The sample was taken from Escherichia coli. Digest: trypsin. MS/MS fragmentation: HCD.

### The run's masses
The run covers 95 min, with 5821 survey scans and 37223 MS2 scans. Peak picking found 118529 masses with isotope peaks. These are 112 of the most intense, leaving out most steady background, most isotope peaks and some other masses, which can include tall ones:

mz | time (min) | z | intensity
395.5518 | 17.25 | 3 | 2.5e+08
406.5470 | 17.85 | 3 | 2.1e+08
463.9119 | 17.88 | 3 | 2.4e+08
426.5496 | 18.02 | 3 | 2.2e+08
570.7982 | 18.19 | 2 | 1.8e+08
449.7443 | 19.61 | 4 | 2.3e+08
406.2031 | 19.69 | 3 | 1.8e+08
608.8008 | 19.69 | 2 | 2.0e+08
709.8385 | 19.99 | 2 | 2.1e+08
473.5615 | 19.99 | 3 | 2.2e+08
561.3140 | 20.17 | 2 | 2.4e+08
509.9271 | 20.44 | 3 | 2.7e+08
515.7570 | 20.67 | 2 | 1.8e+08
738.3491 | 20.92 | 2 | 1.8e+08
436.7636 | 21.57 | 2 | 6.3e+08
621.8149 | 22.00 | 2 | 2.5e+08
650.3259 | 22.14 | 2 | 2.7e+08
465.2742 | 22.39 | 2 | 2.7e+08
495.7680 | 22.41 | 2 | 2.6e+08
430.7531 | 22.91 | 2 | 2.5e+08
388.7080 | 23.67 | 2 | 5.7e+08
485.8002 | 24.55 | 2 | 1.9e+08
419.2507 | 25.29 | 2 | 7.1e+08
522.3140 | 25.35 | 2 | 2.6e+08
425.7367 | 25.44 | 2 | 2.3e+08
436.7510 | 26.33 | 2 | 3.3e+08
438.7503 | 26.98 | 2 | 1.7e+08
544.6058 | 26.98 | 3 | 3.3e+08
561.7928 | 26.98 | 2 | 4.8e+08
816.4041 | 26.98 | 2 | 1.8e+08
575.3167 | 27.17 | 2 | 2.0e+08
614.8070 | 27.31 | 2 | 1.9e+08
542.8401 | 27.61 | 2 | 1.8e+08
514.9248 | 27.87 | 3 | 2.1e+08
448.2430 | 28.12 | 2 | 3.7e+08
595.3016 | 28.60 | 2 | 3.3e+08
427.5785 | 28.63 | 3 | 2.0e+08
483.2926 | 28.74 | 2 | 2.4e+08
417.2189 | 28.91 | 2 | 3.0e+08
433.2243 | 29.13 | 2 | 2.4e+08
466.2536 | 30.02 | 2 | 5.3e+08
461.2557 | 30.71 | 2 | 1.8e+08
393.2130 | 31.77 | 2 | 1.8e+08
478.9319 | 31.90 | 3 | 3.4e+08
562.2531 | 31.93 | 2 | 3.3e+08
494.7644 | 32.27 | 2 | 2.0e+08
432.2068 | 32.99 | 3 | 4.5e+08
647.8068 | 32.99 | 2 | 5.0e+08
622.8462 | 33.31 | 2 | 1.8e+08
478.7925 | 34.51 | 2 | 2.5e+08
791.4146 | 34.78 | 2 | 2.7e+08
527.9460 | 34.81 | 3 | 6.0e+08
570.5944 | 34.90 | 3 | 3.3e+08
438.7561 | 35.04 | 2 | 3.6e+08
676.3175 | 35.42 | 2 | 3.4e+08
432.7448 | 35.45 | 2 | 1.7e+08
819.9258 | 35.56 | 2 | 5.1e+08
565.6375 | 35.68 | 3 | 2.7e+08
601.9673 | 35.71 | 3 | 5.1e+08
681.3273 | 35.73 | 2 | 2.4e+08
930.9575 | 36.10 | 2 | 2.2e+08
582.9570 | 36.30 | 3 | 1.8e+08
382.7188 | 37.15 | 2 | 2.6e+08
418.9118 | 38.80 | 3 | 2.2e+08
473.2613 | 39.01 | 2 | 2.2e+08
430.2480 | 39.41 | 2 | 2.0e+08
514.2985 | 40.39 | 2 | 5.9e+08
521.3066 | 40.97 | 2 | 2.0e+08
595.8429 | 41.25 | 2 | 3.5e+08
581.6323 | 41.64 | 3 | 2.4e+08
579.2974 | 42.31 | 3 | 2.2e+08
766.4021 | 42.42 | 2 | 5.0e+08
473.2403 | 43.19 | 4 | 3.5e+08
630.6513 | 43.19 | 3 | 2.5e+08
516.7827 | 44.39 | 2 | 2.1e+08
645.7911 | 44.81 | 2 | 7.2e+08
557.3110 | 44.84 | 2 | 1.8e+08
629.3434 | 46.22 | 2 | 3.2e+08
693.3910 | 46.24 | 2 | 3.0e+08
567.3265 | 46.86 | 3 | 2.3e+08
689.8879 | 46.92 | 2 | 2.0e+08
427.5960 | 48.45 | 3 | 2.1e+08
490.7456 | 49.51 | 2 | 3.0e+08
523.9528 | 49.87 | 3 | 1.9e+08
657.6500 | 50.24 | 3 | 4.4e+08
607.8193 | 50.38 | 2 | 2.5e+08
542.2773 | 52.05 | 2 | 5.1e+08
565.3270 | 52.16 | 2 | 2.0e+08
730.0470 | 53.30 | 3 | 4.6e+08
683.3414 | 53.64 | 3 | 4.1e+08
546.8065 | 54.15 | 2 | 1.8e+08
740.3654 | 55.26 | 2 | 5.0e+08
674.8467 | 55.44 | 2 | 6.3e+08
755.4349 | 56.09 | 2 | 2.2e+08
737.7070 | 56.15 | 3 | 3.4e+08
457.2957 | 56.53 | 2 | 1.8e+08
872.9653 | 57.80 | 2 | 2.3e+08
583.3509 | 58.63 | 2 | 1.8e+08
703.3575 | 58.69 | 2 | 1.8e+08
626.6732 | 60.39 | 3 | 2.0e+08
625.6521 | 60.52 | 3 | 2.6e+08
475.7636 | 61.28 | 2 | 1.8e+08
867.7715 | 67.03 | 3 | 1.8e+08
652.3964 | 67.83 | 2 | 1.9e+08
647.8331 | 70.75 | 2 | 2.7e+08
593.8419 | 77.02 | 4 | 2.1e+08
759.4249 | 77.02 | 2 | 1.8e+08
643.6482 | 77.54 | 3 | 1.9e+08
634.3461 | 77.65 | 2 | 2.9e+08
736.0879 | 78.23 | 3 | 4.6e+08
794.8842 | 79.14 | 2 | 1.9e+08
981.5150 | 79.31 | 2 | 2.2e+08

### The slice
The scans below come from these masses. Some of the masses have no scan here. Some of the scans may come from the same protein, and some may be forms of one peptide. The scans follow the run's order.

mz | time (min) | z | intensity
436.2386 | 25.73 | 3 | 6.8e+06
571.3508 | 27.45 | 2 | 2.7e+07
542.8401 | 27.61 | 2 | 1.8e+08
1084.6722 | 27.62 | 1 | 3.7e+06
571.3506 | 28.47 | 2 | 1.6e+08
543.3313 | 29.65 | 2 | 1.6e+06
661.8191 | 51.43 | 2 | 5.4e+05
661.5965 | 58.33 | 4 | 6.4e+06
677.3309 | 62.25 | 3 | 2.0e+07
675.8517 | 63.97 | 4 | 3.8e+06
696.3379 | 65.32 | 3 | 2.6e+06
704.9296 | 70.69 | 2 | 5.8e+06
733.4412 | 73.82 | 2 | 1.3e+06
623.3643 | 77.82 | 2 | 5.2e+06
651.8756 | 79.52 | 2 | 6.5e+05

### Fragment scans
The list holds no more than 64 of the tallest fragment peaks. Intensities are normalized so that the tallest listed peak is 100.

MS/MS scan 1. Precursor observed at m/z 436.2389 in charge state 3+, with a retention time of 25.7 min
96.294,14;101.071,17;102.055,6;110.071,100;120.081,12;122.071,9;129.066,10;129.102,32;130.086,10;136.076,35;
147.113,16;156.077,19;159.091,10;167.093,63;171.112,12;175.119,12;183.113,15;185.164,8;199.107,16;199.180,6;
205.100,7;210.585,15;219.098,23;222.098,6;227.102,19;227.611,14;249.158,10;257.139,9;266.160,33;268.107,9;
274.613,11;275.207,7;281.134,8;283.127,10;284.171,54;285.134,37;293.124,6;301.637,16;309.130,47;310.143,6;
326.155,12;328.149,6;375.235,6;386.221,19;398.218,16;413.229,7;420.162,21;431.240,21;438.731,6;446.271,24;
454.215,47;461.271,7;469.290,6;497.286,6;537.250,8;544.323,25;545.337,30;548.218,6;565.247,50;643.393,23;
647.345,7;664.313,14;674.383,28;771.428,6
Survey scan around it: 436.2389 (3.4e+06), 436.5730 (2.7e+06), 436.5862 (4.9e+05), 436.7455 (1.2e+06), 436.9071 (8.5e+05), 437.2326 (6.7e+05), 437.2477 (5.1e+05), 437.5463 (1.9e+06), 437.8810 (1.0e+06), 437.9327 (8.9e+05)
Peak assignments:
110.07	imm H
167.09	a1
284.17	y2
565.25	b4
309.13	b2
285.13	int FH
266.16	y2-H2O
129.10	y1-H2O
544.32	y4
643.39	y5
219.10	b3^2+
431.24	y3
420.16	b3-NH3
101.07	imm Q
147.11	y1
398.22	int LFH
210.59	b3-NH3^2+
664.31	b5
120.08	imm F
274.61	b4-NH3^2+
283.13	b4^2+
130.09	y1-NH3
257.14	int FH-CO
281.13	a2
537.25	a4
413.23	y3-H2O
497.29	int VLFH
548.22	b4-NH3
Best hit: (cam)-HNQQVVLFHK
P(correct): 0.45
Other candidates: H(cam)NQQVVLFHK (prob. 0.25)

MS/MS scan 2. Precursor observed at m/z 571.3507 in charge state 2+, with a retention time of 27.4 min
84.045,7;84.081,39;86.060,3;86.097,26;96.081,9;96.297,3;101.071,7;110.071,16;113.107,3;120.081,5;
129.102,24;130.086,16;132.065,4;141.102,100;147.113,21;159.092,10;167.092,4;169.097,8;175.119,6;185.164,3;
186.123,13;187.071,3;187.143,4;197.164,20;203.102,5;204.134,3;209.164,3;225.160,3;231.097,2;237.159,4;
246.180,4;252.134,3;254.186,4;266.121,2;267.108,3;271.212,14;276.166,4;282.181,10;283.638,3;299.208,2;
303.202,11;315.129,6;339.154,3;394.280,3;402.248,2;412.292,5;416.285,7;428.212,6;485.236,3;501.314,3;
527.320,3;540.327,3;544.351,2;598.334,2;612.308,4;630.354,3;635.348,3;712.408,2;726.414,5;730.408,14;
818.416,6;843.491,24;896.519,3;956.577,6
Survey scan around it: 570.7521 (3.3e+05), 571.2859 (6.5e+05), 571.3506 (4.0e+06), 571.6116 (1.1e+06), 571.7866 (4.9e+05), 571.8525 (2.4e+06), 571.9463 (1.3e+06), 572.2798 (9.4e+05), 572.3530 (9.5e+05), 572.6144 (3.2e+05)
Peak assignments:
84.08	imm K-NH3
86.10	imm L/I
129.10	y1-H2O
843.49	y8
147.11	y1
130.09	y1-NH3
271.21	a2
730.41	y7
186.12	b1
303.20	y3
282.18	b2-NH3
101.07	imm Q
84.05	imm E-H2O
416.29	y4
956.58	y9
428.21	int IGEQ
315.13	int GEQ
726.41	b6
412.29	b3
246.18	y2
896.52	b8
394.28	b3-H2O
527.32	y5-NH3
299.21	b2
Best hit: (cam)-KIIGEQLGVK
P(correct): 0.80
Other candidates: K(cam)IIGEQLGVK (prob. 0.10)

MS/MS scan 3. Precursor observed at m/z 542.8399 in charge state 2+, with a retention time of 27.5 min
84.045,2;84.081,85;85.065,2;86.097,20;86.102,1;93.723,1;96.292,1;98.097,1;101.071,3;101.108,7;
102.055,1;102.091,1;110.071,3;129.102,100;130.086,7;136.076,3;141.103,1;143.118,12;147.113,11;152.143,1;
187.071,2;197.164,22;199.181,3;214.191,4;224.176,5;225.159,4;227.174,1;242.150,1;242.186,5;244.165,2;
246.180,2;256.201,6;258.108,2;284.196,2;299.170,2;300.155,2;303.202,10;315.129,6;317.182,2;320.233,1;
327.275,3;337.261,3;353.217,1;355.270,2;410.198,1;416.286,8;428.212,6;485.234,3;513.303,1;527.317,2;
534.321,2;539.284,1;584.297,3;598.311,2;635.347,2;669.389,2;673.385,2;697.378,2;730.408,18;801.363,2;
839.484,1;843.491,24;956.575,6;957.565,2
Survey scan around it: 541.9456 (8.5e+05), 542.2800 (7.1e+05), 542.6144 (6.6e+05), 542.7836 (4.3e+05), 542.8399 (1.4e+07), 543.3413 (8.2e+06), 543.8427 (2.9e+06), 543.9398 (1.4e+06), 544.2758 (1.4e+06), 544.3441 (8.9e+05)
Peak assignments:
129.10	y1-H2O
84.08	imm K-NH3
843.49	y8
86.10	imm L/I
730.41	y7
147.11	y1
303.20	y3
416.29	y4
101.11	a1
130.09	y1-NH3
428.21	int IGEQ
315.13	int GEQ
956.58	y9
224.18	b2-H2O
242.19	b2
214.19	a2
225.16	b2-NH3
337.26	b3-H2O
101.07	imm Q
327.28	a3
355.27	b3
669.39	b6
246.18	y2
84.05	imm E-H2O
527.32	y5-NH3
673.39	y6
284.20	int IIG
534.32	precursor-NH3^2+
300.16	int IGE
299.17	int QLG
102.06	imm E
Best hit: KIIGEQLGVK
P(correct): 0.99

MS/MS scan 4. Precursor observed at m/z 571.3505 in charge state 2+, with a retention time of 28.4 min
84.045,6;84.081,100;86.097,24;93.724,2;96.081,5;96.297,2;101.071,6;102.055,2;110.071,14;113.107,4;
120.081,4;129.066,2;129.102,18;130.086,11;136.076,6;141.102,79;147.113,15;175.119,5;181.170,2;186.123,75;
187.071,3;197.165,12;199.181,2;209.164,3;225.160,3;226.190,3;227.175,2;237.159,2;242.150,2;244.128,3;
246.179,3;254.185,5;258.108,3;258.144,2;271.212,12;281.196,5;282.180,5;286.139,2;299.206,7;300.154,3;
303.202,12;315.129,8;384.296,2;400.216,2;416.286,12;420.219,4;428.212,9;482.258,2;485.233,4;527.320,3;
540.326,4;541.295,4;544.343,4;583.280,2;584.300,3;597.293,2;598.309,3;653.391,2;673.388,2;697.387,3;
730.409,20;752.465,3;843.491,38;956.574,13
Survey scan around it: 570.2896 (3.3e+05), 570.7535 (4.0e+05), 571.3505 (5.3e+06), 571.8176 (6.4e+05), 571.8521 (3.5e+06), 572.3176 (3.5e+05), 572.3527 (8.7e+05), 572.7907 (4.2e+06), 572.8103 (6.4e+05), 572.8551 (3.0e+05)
Compared with scan 3, this peptide measures about 57.02 Da heavier. Recurring here: that scan's y1, y2, y3, y4, y6, y7, y8 and y9. Moved by the same mass: scan 3's b2 to 299.21.
Peak assignments:
84.08	imm K-NH3
186.12	b1
843.49	y8
86.10	imm L/I
730.41	y7
129.10	y1-H2O
147.11	y1
956.57	y9
416.29	y4
271.21	a2
303.20	y3
130.09	y1-NH3
428.21	int IGEQ
315.13	int GEQ
299.21	b2
84.05	imm E-H2O
101.07	imm Q
281.20	b2-H2O
282.18	b2-NH3
544.34	y5
187.07	int GE
300.15	int IGE
246.18	y2
527.32	y5-NH3
258.11	int EQ
227.18	int II
102.06	imm E
673.39	y6
199.18	int II-CO
242.15	int QL
384.30	a3
Best hit: (cam)-KIIGEQLGVK
P(correct): 0.80
Other candidates: K(cam)IIGEQLGVK (prob. 0.05)

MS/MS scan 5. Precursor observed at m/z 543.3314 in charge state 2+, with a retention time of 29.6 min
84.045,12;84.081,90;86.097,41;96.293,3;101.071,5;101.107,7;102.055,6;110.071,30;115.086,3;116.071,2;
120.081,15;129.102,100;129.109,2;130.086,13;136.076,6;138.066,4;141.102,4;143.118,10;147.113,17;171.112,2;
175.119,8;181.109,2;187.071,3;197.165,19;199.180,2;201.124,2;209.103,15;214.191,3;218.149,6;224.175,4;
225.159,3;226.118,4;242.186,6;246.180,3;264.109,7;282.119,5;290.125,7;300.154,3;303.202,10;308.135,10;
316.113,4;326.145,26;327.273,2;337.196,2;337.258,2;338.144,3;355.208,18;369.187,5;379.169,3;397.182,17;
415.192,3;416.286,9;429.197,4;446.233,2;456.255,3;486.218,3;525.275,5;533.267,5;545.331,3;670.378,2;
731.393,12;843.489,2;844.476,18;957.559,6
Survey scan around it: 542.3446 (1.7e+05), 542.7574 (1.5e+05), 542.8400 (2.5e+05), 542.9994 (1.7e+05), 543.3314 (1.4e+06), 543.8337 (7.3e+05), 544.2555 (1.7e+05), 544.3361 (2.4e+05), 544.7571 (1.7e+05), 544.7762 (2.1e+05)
Relative to scan 3, this peptide measures about 0.98 Da heavier. Recurring here: that scan's b2, y1, y2, y3 and y4. Shifted by that mass: that scan's b6 to 670.38, y7 to 731.39, y8 to 844.48, y9 to 957.56.
Peak assignments:
129.10	y1-H2O
84.08	imm K-NH3
86.10	imm L/I
844.48	y8
147.11	y1
130.09	y1-NH3
84.05	imm E-H2O
731.39	y7
303.20	y3
416.29	y4
101.11	a1
102.06	imm E
957.56	y9
242.19	b2
316.11	int GEQ(deam)
224.18	b2-H2O
429.20	int IGEQ(deam)
225.16	b2-NH3
214.19	a2
545.33	y5
246.18	y2
300.15	int IGE
670.38	b6
337.26	b3-H2O
327.27	a3
Best hit: KIIGEQ(deam)LGVK
P(correct): 0.99

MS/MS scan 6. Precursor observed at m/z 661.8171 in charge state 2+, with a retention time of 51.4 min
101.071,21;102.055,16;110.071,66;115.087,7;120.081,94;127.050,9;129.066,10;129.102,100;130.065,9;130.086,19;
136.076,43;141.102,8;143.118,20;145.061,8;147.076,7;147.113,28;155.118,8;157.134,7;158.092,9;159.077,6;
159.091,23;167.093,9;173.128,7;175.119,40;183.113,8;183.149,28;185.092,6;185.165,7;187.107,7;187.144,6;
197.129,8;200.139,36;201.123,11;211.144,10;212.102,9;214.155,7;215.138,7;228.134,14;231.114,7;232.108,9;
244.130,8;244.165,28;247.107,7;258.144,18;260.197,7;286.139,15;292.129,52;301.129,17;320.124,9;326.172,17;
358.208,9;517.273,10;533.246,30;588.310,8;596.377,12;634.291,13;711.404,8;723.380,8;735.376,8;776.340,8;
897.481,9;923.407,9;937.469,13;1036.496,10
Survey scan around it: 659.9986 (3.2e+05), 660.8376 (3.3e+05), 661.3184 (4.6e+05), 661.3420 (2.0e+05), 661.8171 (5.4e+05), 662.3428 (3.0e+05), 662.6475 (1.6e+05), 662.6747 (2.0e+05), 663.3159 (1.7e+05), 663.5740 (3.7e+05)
Peak assignments: none
Best hit: none found

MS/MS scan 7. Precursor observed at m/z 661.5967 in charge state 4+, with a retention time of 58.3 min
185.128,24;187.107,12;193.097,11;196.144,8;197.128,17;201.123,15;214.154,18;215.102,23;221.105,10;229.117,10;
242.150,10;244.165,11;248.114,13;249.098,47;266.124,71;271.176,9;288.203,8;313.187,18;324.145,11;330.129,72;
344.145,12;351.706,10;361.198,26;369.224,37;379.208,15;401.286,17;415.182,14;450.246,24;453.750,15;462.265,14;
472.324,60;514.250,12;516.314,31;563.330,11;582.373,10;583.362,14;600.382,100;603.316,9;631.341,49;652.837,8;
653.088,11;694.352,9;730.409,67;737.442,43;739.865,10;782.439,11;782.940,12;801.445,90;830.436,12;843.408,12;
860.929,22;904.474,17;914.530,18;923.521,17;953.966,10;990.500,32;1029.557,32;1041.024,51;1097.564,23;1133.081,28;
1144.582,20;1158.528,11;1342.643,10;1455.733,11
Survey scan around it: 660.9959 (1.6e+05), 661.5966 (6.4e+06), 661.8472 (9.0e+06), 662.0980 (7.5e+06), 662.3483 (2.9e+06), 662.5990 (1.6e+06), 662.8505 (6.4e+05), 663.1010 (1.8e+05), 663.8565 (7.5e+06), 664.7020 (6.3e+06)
Peak assignments:
600.38	y5
266.12	b2
472.32	y4
1041.02	y17^2+
249.10	b2-NH3
737.44	y6
369.22	y6^2+
990.50	y16^2+
1133.08	y19^2+
450.25	b4
185.13	int LA
1097.56	y18^2+
860.93	b15^2+
214.15	int QL-CO
313.19	int QLA
904.47	y14^2+
923.52	y7
401.29	y3
453.75	y7-NH3^2+
379.21	b3
462.27	y7^2+
248.11	b2-H2O
782.94	y12^2+ isotope
324.15	int WH
782.44	y12^2+
563.33	b5
739.87	b13^2+
242.15	int QL
953.97	b16^2+
694.35	y17^3+
603.32	y14^3+
271.18	y2-NH3
288.20	y2
Best hit: HQLALTGDEDRLELEWHQALLR
P(correct): 0.99

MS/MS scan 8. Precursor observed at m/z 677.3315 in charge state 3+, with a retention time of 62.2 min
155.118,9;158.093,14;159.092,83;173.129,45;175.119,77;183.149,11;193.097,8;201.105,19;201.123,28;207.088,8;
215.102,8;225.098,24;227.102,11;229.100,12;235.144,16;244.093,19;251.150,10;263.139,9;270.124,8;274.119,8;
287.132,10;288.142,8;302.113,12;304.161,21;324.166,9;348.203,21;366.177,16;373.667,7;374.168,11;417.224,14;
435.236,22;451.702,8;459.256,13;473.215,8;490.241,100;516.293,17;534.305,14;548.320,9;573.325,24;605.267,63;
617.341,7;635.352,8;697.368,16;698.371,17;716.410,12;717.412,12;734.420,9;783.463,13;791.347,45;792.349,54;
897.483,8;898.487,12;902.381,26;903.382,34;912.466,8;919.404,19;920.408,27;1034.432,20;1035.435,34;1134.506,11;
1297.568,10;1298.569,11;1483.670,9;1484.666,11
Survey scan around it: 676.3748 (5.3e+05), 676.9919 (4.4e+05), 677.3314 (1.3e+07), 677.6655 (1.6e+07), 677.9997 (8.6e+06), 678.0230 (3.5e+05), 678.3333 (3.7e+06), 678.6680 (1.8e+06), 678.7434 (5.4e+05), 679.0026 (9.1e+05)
Peak assignments:
490.24	y3
159.09	imm W
175.12	y1
605.27	y4
173.13	a2
791.35	y5
201.12	b2
902.38	y6-NH3
225.10	int HS
435.24	int SPLH
304.16	y2
348.20	int PLH
1034.43	y7
919.40	y6
244.09	int DQ
235.14	int VY-CO
697.37	int PLHSVY
534.31	int PLHSV
158.09	y1-NH3
302.11	int WD
716.41	b7-H2O
251.15	int LH
287.13	y2-NH3
734.42	b7
324.17	int HSV
548.32	b5
263.14	int VY
215.10	int VD
274.12	int WD-CO
897.48	b8
207.09	int HS-H2O
635.35	b6
473.22	y3-NH3
617.34	b6-H2O
Best hit: LSPLHSVYVDQWDWER
P(correct): 0.98

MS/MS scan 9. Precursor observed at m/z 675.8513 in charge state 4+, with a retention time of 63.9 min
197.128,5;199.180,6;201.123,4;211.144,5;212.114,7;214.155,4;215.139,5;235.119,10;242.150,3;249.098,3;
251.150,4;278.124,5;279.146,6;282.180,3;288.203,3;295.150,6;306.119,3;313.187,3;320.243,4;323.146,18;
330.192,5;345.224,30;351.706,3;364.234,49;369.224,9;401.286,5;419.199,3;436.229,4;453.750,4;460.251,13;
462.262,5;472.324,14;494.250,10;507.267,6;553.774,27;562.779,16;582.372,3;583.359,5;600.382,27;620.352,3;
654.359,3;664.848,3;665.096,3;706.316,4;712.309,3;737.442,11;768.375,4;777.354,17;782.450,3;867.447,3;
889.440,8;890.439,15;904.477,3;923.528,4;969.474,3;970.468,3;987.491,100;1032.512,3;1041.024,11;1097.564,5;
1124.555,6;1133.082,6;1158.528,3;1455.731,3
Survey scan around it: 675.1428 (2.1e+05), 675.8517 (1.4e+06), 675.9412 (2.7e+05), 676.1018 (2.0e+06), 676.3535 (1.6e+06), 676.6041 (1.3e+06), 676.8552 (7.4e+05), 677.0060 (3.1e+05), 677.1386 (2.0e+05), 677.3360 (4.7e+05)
Against scan 7, this peptide measures about 57.02 Da heavier. The peaks in common include scan 7's y6, y6^2+, y7, y7^2+, y14^2+, y17^2+, y18^2+ and y19^2+. Shifted by that mass, divided by the ion's charge: scan 7's b2 to 323.15, b3 to 436.23, b4 to 507.27, b5 to 620.35, b13^2+ to 768.38.
Peak assignments:
600.38	y5
323.15	b2
472.32	y4
1041.02	y17^2+
737.44	y6
369.22	y6^2+
889.44	b15^2+
295.15	a2
507.27	b4
1133.08	y19^2+
583.36	y5-NH3
1097.56	y18^2+
462.26	y7^2+
401.29	y3
436.23	b3
923.53	y7
453.75	y7-NH3^2+
768.38	b13^2+
306.12	b2-NH3
904.48	y14^2+
620.35	b5
313.19	int QLA
288.20	y2
419.20	b3-NH3
1032.51	y17-NH3^2+
Best hit: (cam)-HQLALTGDEDRLELEWHQALLR
P(correct): 0.50
Other candidates: H(cam)QLALTGDEDRLELEWHQALLR (prob. 0.20)

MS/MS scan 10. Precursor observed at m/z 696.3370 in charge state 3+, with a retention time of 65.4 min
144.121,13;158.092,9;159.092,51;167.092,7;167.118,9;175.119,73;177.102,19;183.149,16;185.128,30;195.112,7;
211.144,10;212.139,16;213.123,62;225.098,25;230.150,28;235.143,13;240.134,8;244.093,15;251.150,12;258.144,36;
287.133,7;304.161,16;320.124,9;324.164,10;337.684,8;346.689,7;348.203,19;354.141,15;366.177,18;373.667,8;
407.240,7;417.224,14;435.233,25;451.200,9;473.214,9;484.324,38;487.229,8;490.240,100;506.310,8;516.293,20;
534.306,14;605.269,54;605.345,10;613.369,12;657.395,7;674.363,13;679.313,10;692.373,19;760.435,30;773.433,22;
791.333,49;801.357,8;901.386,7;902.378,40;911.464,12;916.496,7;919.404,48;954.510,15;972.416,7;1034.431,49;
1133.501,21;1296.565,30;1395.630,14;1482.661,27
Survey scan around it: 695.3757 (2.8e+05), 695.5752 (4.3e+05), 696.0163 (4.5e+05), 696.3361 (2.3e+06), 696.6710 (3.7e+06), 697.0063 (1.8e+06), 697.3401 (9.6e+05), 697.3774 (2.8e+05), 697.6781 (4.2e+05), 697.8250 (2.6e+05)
Relative to scan 8, the neutral mass is about 57.02 Da heavier. Shared peaks include scan 8's y1, y2, y3, y4, y6 and y7. Shifted by that mass: scan 8's b2 to 258.14, b5 to 605.35, b6 to 692.37, b8 to 954.51.
Peak assignments:
490.24	y3
175.12	y1
605.27	y4
159.09	imm W
1034.43	y7
919.40	y6
902.38	y6-NH3
258.14	b2
1296.57	y9
230.15	a2
1482.66	y11
435.23	int SPLH
225.10	int HS
773.43	b7-H2O
1133.50	y8
348.20	int PLH
692.37	b6
304.16	y2
183.15	int PL-CO
244.09	int DQ
954.51	b8
534.31	int PLHSV
1395.63	y10
674.36	b6-H2O
251.15	int LH
211.14	int PL
324.16	int HSV
605.35	b5
451.20	y6-H2O^2+
473.21	y3-NH3
158.09	y1-NH3
801.36	y12-H2O^2+
337.68	b6-H2O^2+
487.23	int HSVY
240.13	b2-H2O
346.69	b6^2+
287.13	y2-NH3
901.39	y6-H2O
Best hit: (cam)-LSPLHSVYVDQWDWER
P(correct): 0.75

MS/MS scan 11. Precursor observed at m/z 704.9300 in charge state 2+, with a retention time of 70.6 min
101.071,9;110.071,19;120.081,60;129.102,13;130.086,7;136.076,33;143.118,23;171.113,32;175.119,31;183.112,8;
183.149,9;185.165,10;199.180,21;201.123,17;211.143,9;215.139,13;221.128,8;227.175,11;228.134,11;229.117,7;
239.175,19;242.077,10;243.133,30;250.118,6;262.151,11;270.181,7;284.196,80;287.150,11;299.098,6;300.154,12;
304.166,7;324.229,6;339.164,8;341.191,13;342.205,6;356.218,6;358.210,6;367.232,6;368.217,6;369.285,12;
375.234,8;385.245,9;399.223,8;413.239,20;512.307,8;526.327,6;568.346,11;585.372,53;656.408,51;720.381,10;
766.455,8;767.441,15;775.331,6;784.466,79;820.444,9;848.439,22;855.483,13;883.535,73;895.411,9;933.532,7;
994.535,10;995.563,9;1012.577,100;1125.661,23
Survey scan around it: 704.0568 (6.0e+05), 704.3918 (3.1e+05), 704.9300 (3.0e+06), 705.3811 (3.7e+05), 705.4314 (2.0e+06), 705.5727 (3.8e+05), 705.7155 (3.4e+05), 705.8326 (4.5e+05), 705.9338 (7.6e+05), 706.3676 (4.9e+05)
Peak assignments:
1012.58	y9
284.20	b3
784.47	y7
883.54	y8
585.37	y5
656.41	y6
171.11	b2
175.12	y1
243.13	int IE
143.12	a2
1125.66	y10
199.18	int LI-CO
413.24	int GLIE
201.12	int LS
767.44	y7-NH3
215.14	int IE-CO
228.13	int VQ
262.15	y2
227.18	int LI
568.35	y5-NH3
101.07	imm Q
211.14	int PI
183.15	int PI-CO
183.11	int LS-H2O
766.46	y7-H2O
375.23	y3
229.12	int EV
324.23	int PIL
358.21	y3-NH3
342.21	int IEV
356.22	int LIE
526.33	b5
Best hit: LGLIEVQAPILSR
P(correct): 0.99

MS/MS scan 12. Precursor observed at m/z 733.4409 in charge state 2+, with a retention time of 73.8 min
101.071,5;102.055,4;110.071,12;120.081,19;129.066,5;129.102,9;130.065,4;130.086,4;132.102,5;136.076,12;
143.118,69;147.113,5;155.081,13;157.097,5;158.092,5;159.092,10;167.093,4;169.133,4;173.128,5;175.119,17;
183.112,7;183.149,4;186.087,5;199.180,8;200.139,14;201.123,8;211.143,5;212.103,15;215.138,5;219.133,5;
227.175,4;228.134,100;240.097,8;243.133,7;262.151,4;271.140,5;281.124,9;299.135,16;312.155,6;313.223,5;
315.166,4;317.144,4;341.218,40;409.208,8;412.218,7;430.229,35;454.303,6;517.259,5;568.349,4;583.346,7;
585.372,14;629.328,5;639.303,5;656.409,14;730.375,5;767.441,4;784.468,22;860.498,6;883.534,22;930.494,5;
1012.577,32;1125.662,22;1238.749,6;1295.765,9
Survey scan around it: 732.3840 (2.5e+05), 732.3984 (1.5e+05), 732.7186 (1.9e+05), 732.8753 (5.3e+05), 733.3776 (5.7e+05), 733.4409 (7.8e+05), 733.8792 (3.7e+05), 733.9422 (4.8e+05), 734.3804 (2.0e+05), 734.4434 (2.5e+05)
Against scan 11, the neutral mass is about 57.02 Da heavier. Recurring here: that scan's y1, y2, y5, y6, y7, y8, y9 and y10. Shifted by that mass: scan 11's b2 to 228.13, b3 to 341.22, b5 to 583.35.
Peak assignments:
228.13	b2
143.12	a1
341.22	b3
1012.58	y9
784.47	y7
1125.66	y10
883.53	y8
175.12	y1
656.41	y6
200.14	a2
585.37	y5
1295.77	y12
201.12	int LS
199.18	int LI-CO
243.13	int IE
583.35	b5
183.11	int LS-H2O
454.30	b4
1238.75	y11
173.13	int LS-CO
215.14	int IE-CO
313.22	a3
101.07	imm Q
211.14	int PI
158.09	y1-NH3
568.35	y5-NH3
262.15	y2
227.18	int LI
102.06	imm E
767.44	y7-NH3
183.15	int PI-CO
Best hit: (cam)-LGLIEVQAPILSR
P(correct): 0.90

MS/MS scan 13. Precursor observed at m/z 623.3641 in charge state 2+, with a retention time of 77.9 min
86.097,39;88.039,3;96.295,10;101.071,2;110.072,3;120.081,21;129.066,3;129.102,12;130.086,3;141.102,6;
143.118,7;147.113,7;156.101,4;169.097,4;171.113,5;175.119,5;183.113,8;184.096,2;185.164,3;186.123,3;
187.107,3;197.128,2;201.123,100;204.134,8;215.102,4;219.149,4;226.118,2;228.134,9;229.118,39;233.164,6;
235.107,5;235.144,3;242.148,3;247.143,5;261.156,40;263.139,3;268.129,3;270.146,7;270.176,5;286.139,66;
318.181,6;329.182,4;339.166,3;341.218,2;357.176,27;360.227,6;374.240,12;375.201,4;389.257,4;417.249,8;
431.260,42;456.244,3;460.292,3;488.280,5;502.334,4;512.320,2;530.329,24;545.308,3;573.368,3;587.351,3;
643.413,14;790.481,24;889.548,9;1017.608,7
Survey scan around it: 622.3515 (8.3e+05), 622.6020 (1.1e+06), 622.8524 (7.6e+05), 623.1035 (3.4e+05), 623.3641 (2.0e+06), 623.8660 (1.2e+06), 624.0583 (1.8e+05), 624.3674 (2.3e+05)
Peak assignments:
201.12	a2
286.14	b3
431.26	y5
261.16	y3
86.10	imm L/I
229.12	b2
357.18	b4
530.33	y6
790.48	y8
120.08	imm F
643.41	y7
374.24	y4
129.10	y1-H2O
889.55	y9
228.13	int GAV
417.25	int FLVG
204.13	y2
1017.61	y11
147.11	y1
143.12	int LG-CO
360.23	int VFL
318.18	int AVF
247.14	int VF
171.11	int LG
329.18	a4
375.20	int GAVF
219.15	int VF-CO
186.12	y2-H2O
88.04	a1
242.15	int LGA
187.11	y2-NH3
130.09	y1-NH3
268.13	b3-H2O
456.24	b5
129.07	int GA
339.17	b4-H2O
101.07	int GA-CO
341.22	int LGAV
Best hit: DLGAVFLVGIGGK
P(correct): 0.99

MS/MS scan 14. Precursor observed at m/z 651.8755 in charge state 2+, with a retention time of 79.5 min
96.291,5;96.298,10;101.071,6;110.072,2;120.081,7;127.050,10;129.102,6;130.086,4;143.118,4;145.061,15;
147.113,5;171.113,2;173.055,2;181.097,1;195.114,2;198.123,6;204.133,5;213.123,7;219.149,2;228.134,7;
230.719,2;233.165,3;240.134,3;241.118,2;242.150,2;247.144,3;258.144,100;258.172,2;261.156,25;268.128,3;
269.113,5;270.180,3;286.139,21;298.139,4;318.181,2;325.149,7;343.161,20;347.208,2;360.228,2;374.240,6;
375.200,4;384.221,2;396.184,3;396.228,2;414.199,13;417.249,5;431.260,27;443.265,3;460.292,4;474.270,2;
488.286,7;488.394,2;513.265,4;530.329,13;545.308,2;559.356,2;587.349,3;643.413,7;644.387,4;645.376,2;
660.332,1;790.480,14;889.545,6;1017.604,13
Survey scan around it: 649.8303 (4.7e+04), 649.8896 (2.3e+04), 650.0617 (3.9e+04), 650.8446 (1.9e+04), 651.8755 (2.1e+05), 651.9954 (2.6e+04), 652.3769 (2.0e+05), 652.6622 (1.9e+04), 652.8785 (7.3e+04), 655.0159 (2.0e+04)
Against scan 13, the neutral mass is about 57.02 Da heavier. Shared peaks include scan 13's y3, y4, y5, y6, y7, y8, y9 and y11. Shifted by that mass: that scan's b2 to 286.14, b3 to 343.16, b4 to 414.20, b5 to 513.27.
Peak assignments:
258.14	a2
431.26	y5
261.16	y3
286.14	b2
343.16	b3
145.06	a1
790.48	y8
530.33	y6
414.20	b4
1017.60	y11
228.13	int GAV
643.41	y7
120.08	imm F
325.15	b3-H2O
129.10	y1-H2O
374.24	y4
889.55	y9
147.11	y1
204.13	y2
417.25	int FLVG
375.20	int GAVF
513.27	b5
130.09	y1-NH3
143.12	int LG-CO
268.13	b2-H2O
247.14	int VF
270.18	int LVG
396.18	b4-H2O
360.23	int VFL
242.15	int LGA
171.11	int LG
219.15	int VF-CO
318.18	int AVF
173.06	b1
660.33	b6
Best hit: (cam)-DLGAVFLVGIGGK
P(correct): 0.75
Other candidates: D(cam)LGAVFLVGIGGK (prob. 0.10)

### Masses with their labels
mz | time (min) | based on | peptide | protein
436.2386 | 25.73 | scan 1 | (cam)-HNQQVVLFHK (only a guess) | darP, if the peptide is right
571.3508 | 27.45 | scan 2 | (cam)-KIIGEQLGVK (site uncertain) | acpP
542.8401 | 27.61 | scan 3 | KIIGEQLGVK | acpP
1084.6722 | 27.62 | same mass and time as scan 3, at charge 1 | KIIGEQLGVK | acpP
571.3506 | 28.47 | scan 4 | (cam)-KIIGEQLGVK (site uncertain) | acpP
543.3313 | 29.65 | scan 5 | KIIGEQ(deam)LGVK | acpP
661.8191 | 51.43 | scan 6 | unassigned | -
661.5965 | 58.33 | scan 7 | HQLALTGDEDRLELEWHQALLR | asnA
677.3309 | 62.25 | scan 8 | LSPLHSVYVDQWDWER | asnA
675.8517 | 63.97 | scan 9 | (cam)-HQLALTGDEDRLELEWHQALLR (uncertain) | asnA, if the peptide is right
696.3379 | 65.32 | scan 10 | (cam)-LSPLHSVYVDQWDWER (uncertain) | asnA, if the peptide is right
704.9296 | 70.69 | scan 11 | LGLIEVQAPILSR | asnA
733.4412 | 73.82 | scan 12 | (cam)-LGLIEVQAPILSR | asnA
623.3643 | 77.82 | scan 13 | DLGAVFLVGIGGK | asnA
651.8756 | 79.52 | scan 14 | (cam)-DLGAVFLVGIGGK (site uncertain) | asnA

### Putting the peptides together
- Scans 7, 8, 11, 12, 13 and 14: 4 peptides of Aspartate--ammonia ligase (asnA, P00963). These scans cover residues 27-39, 106-121, 192-204 and 263-284 of its 330 residues. Scans 9 and 10 may belong here too.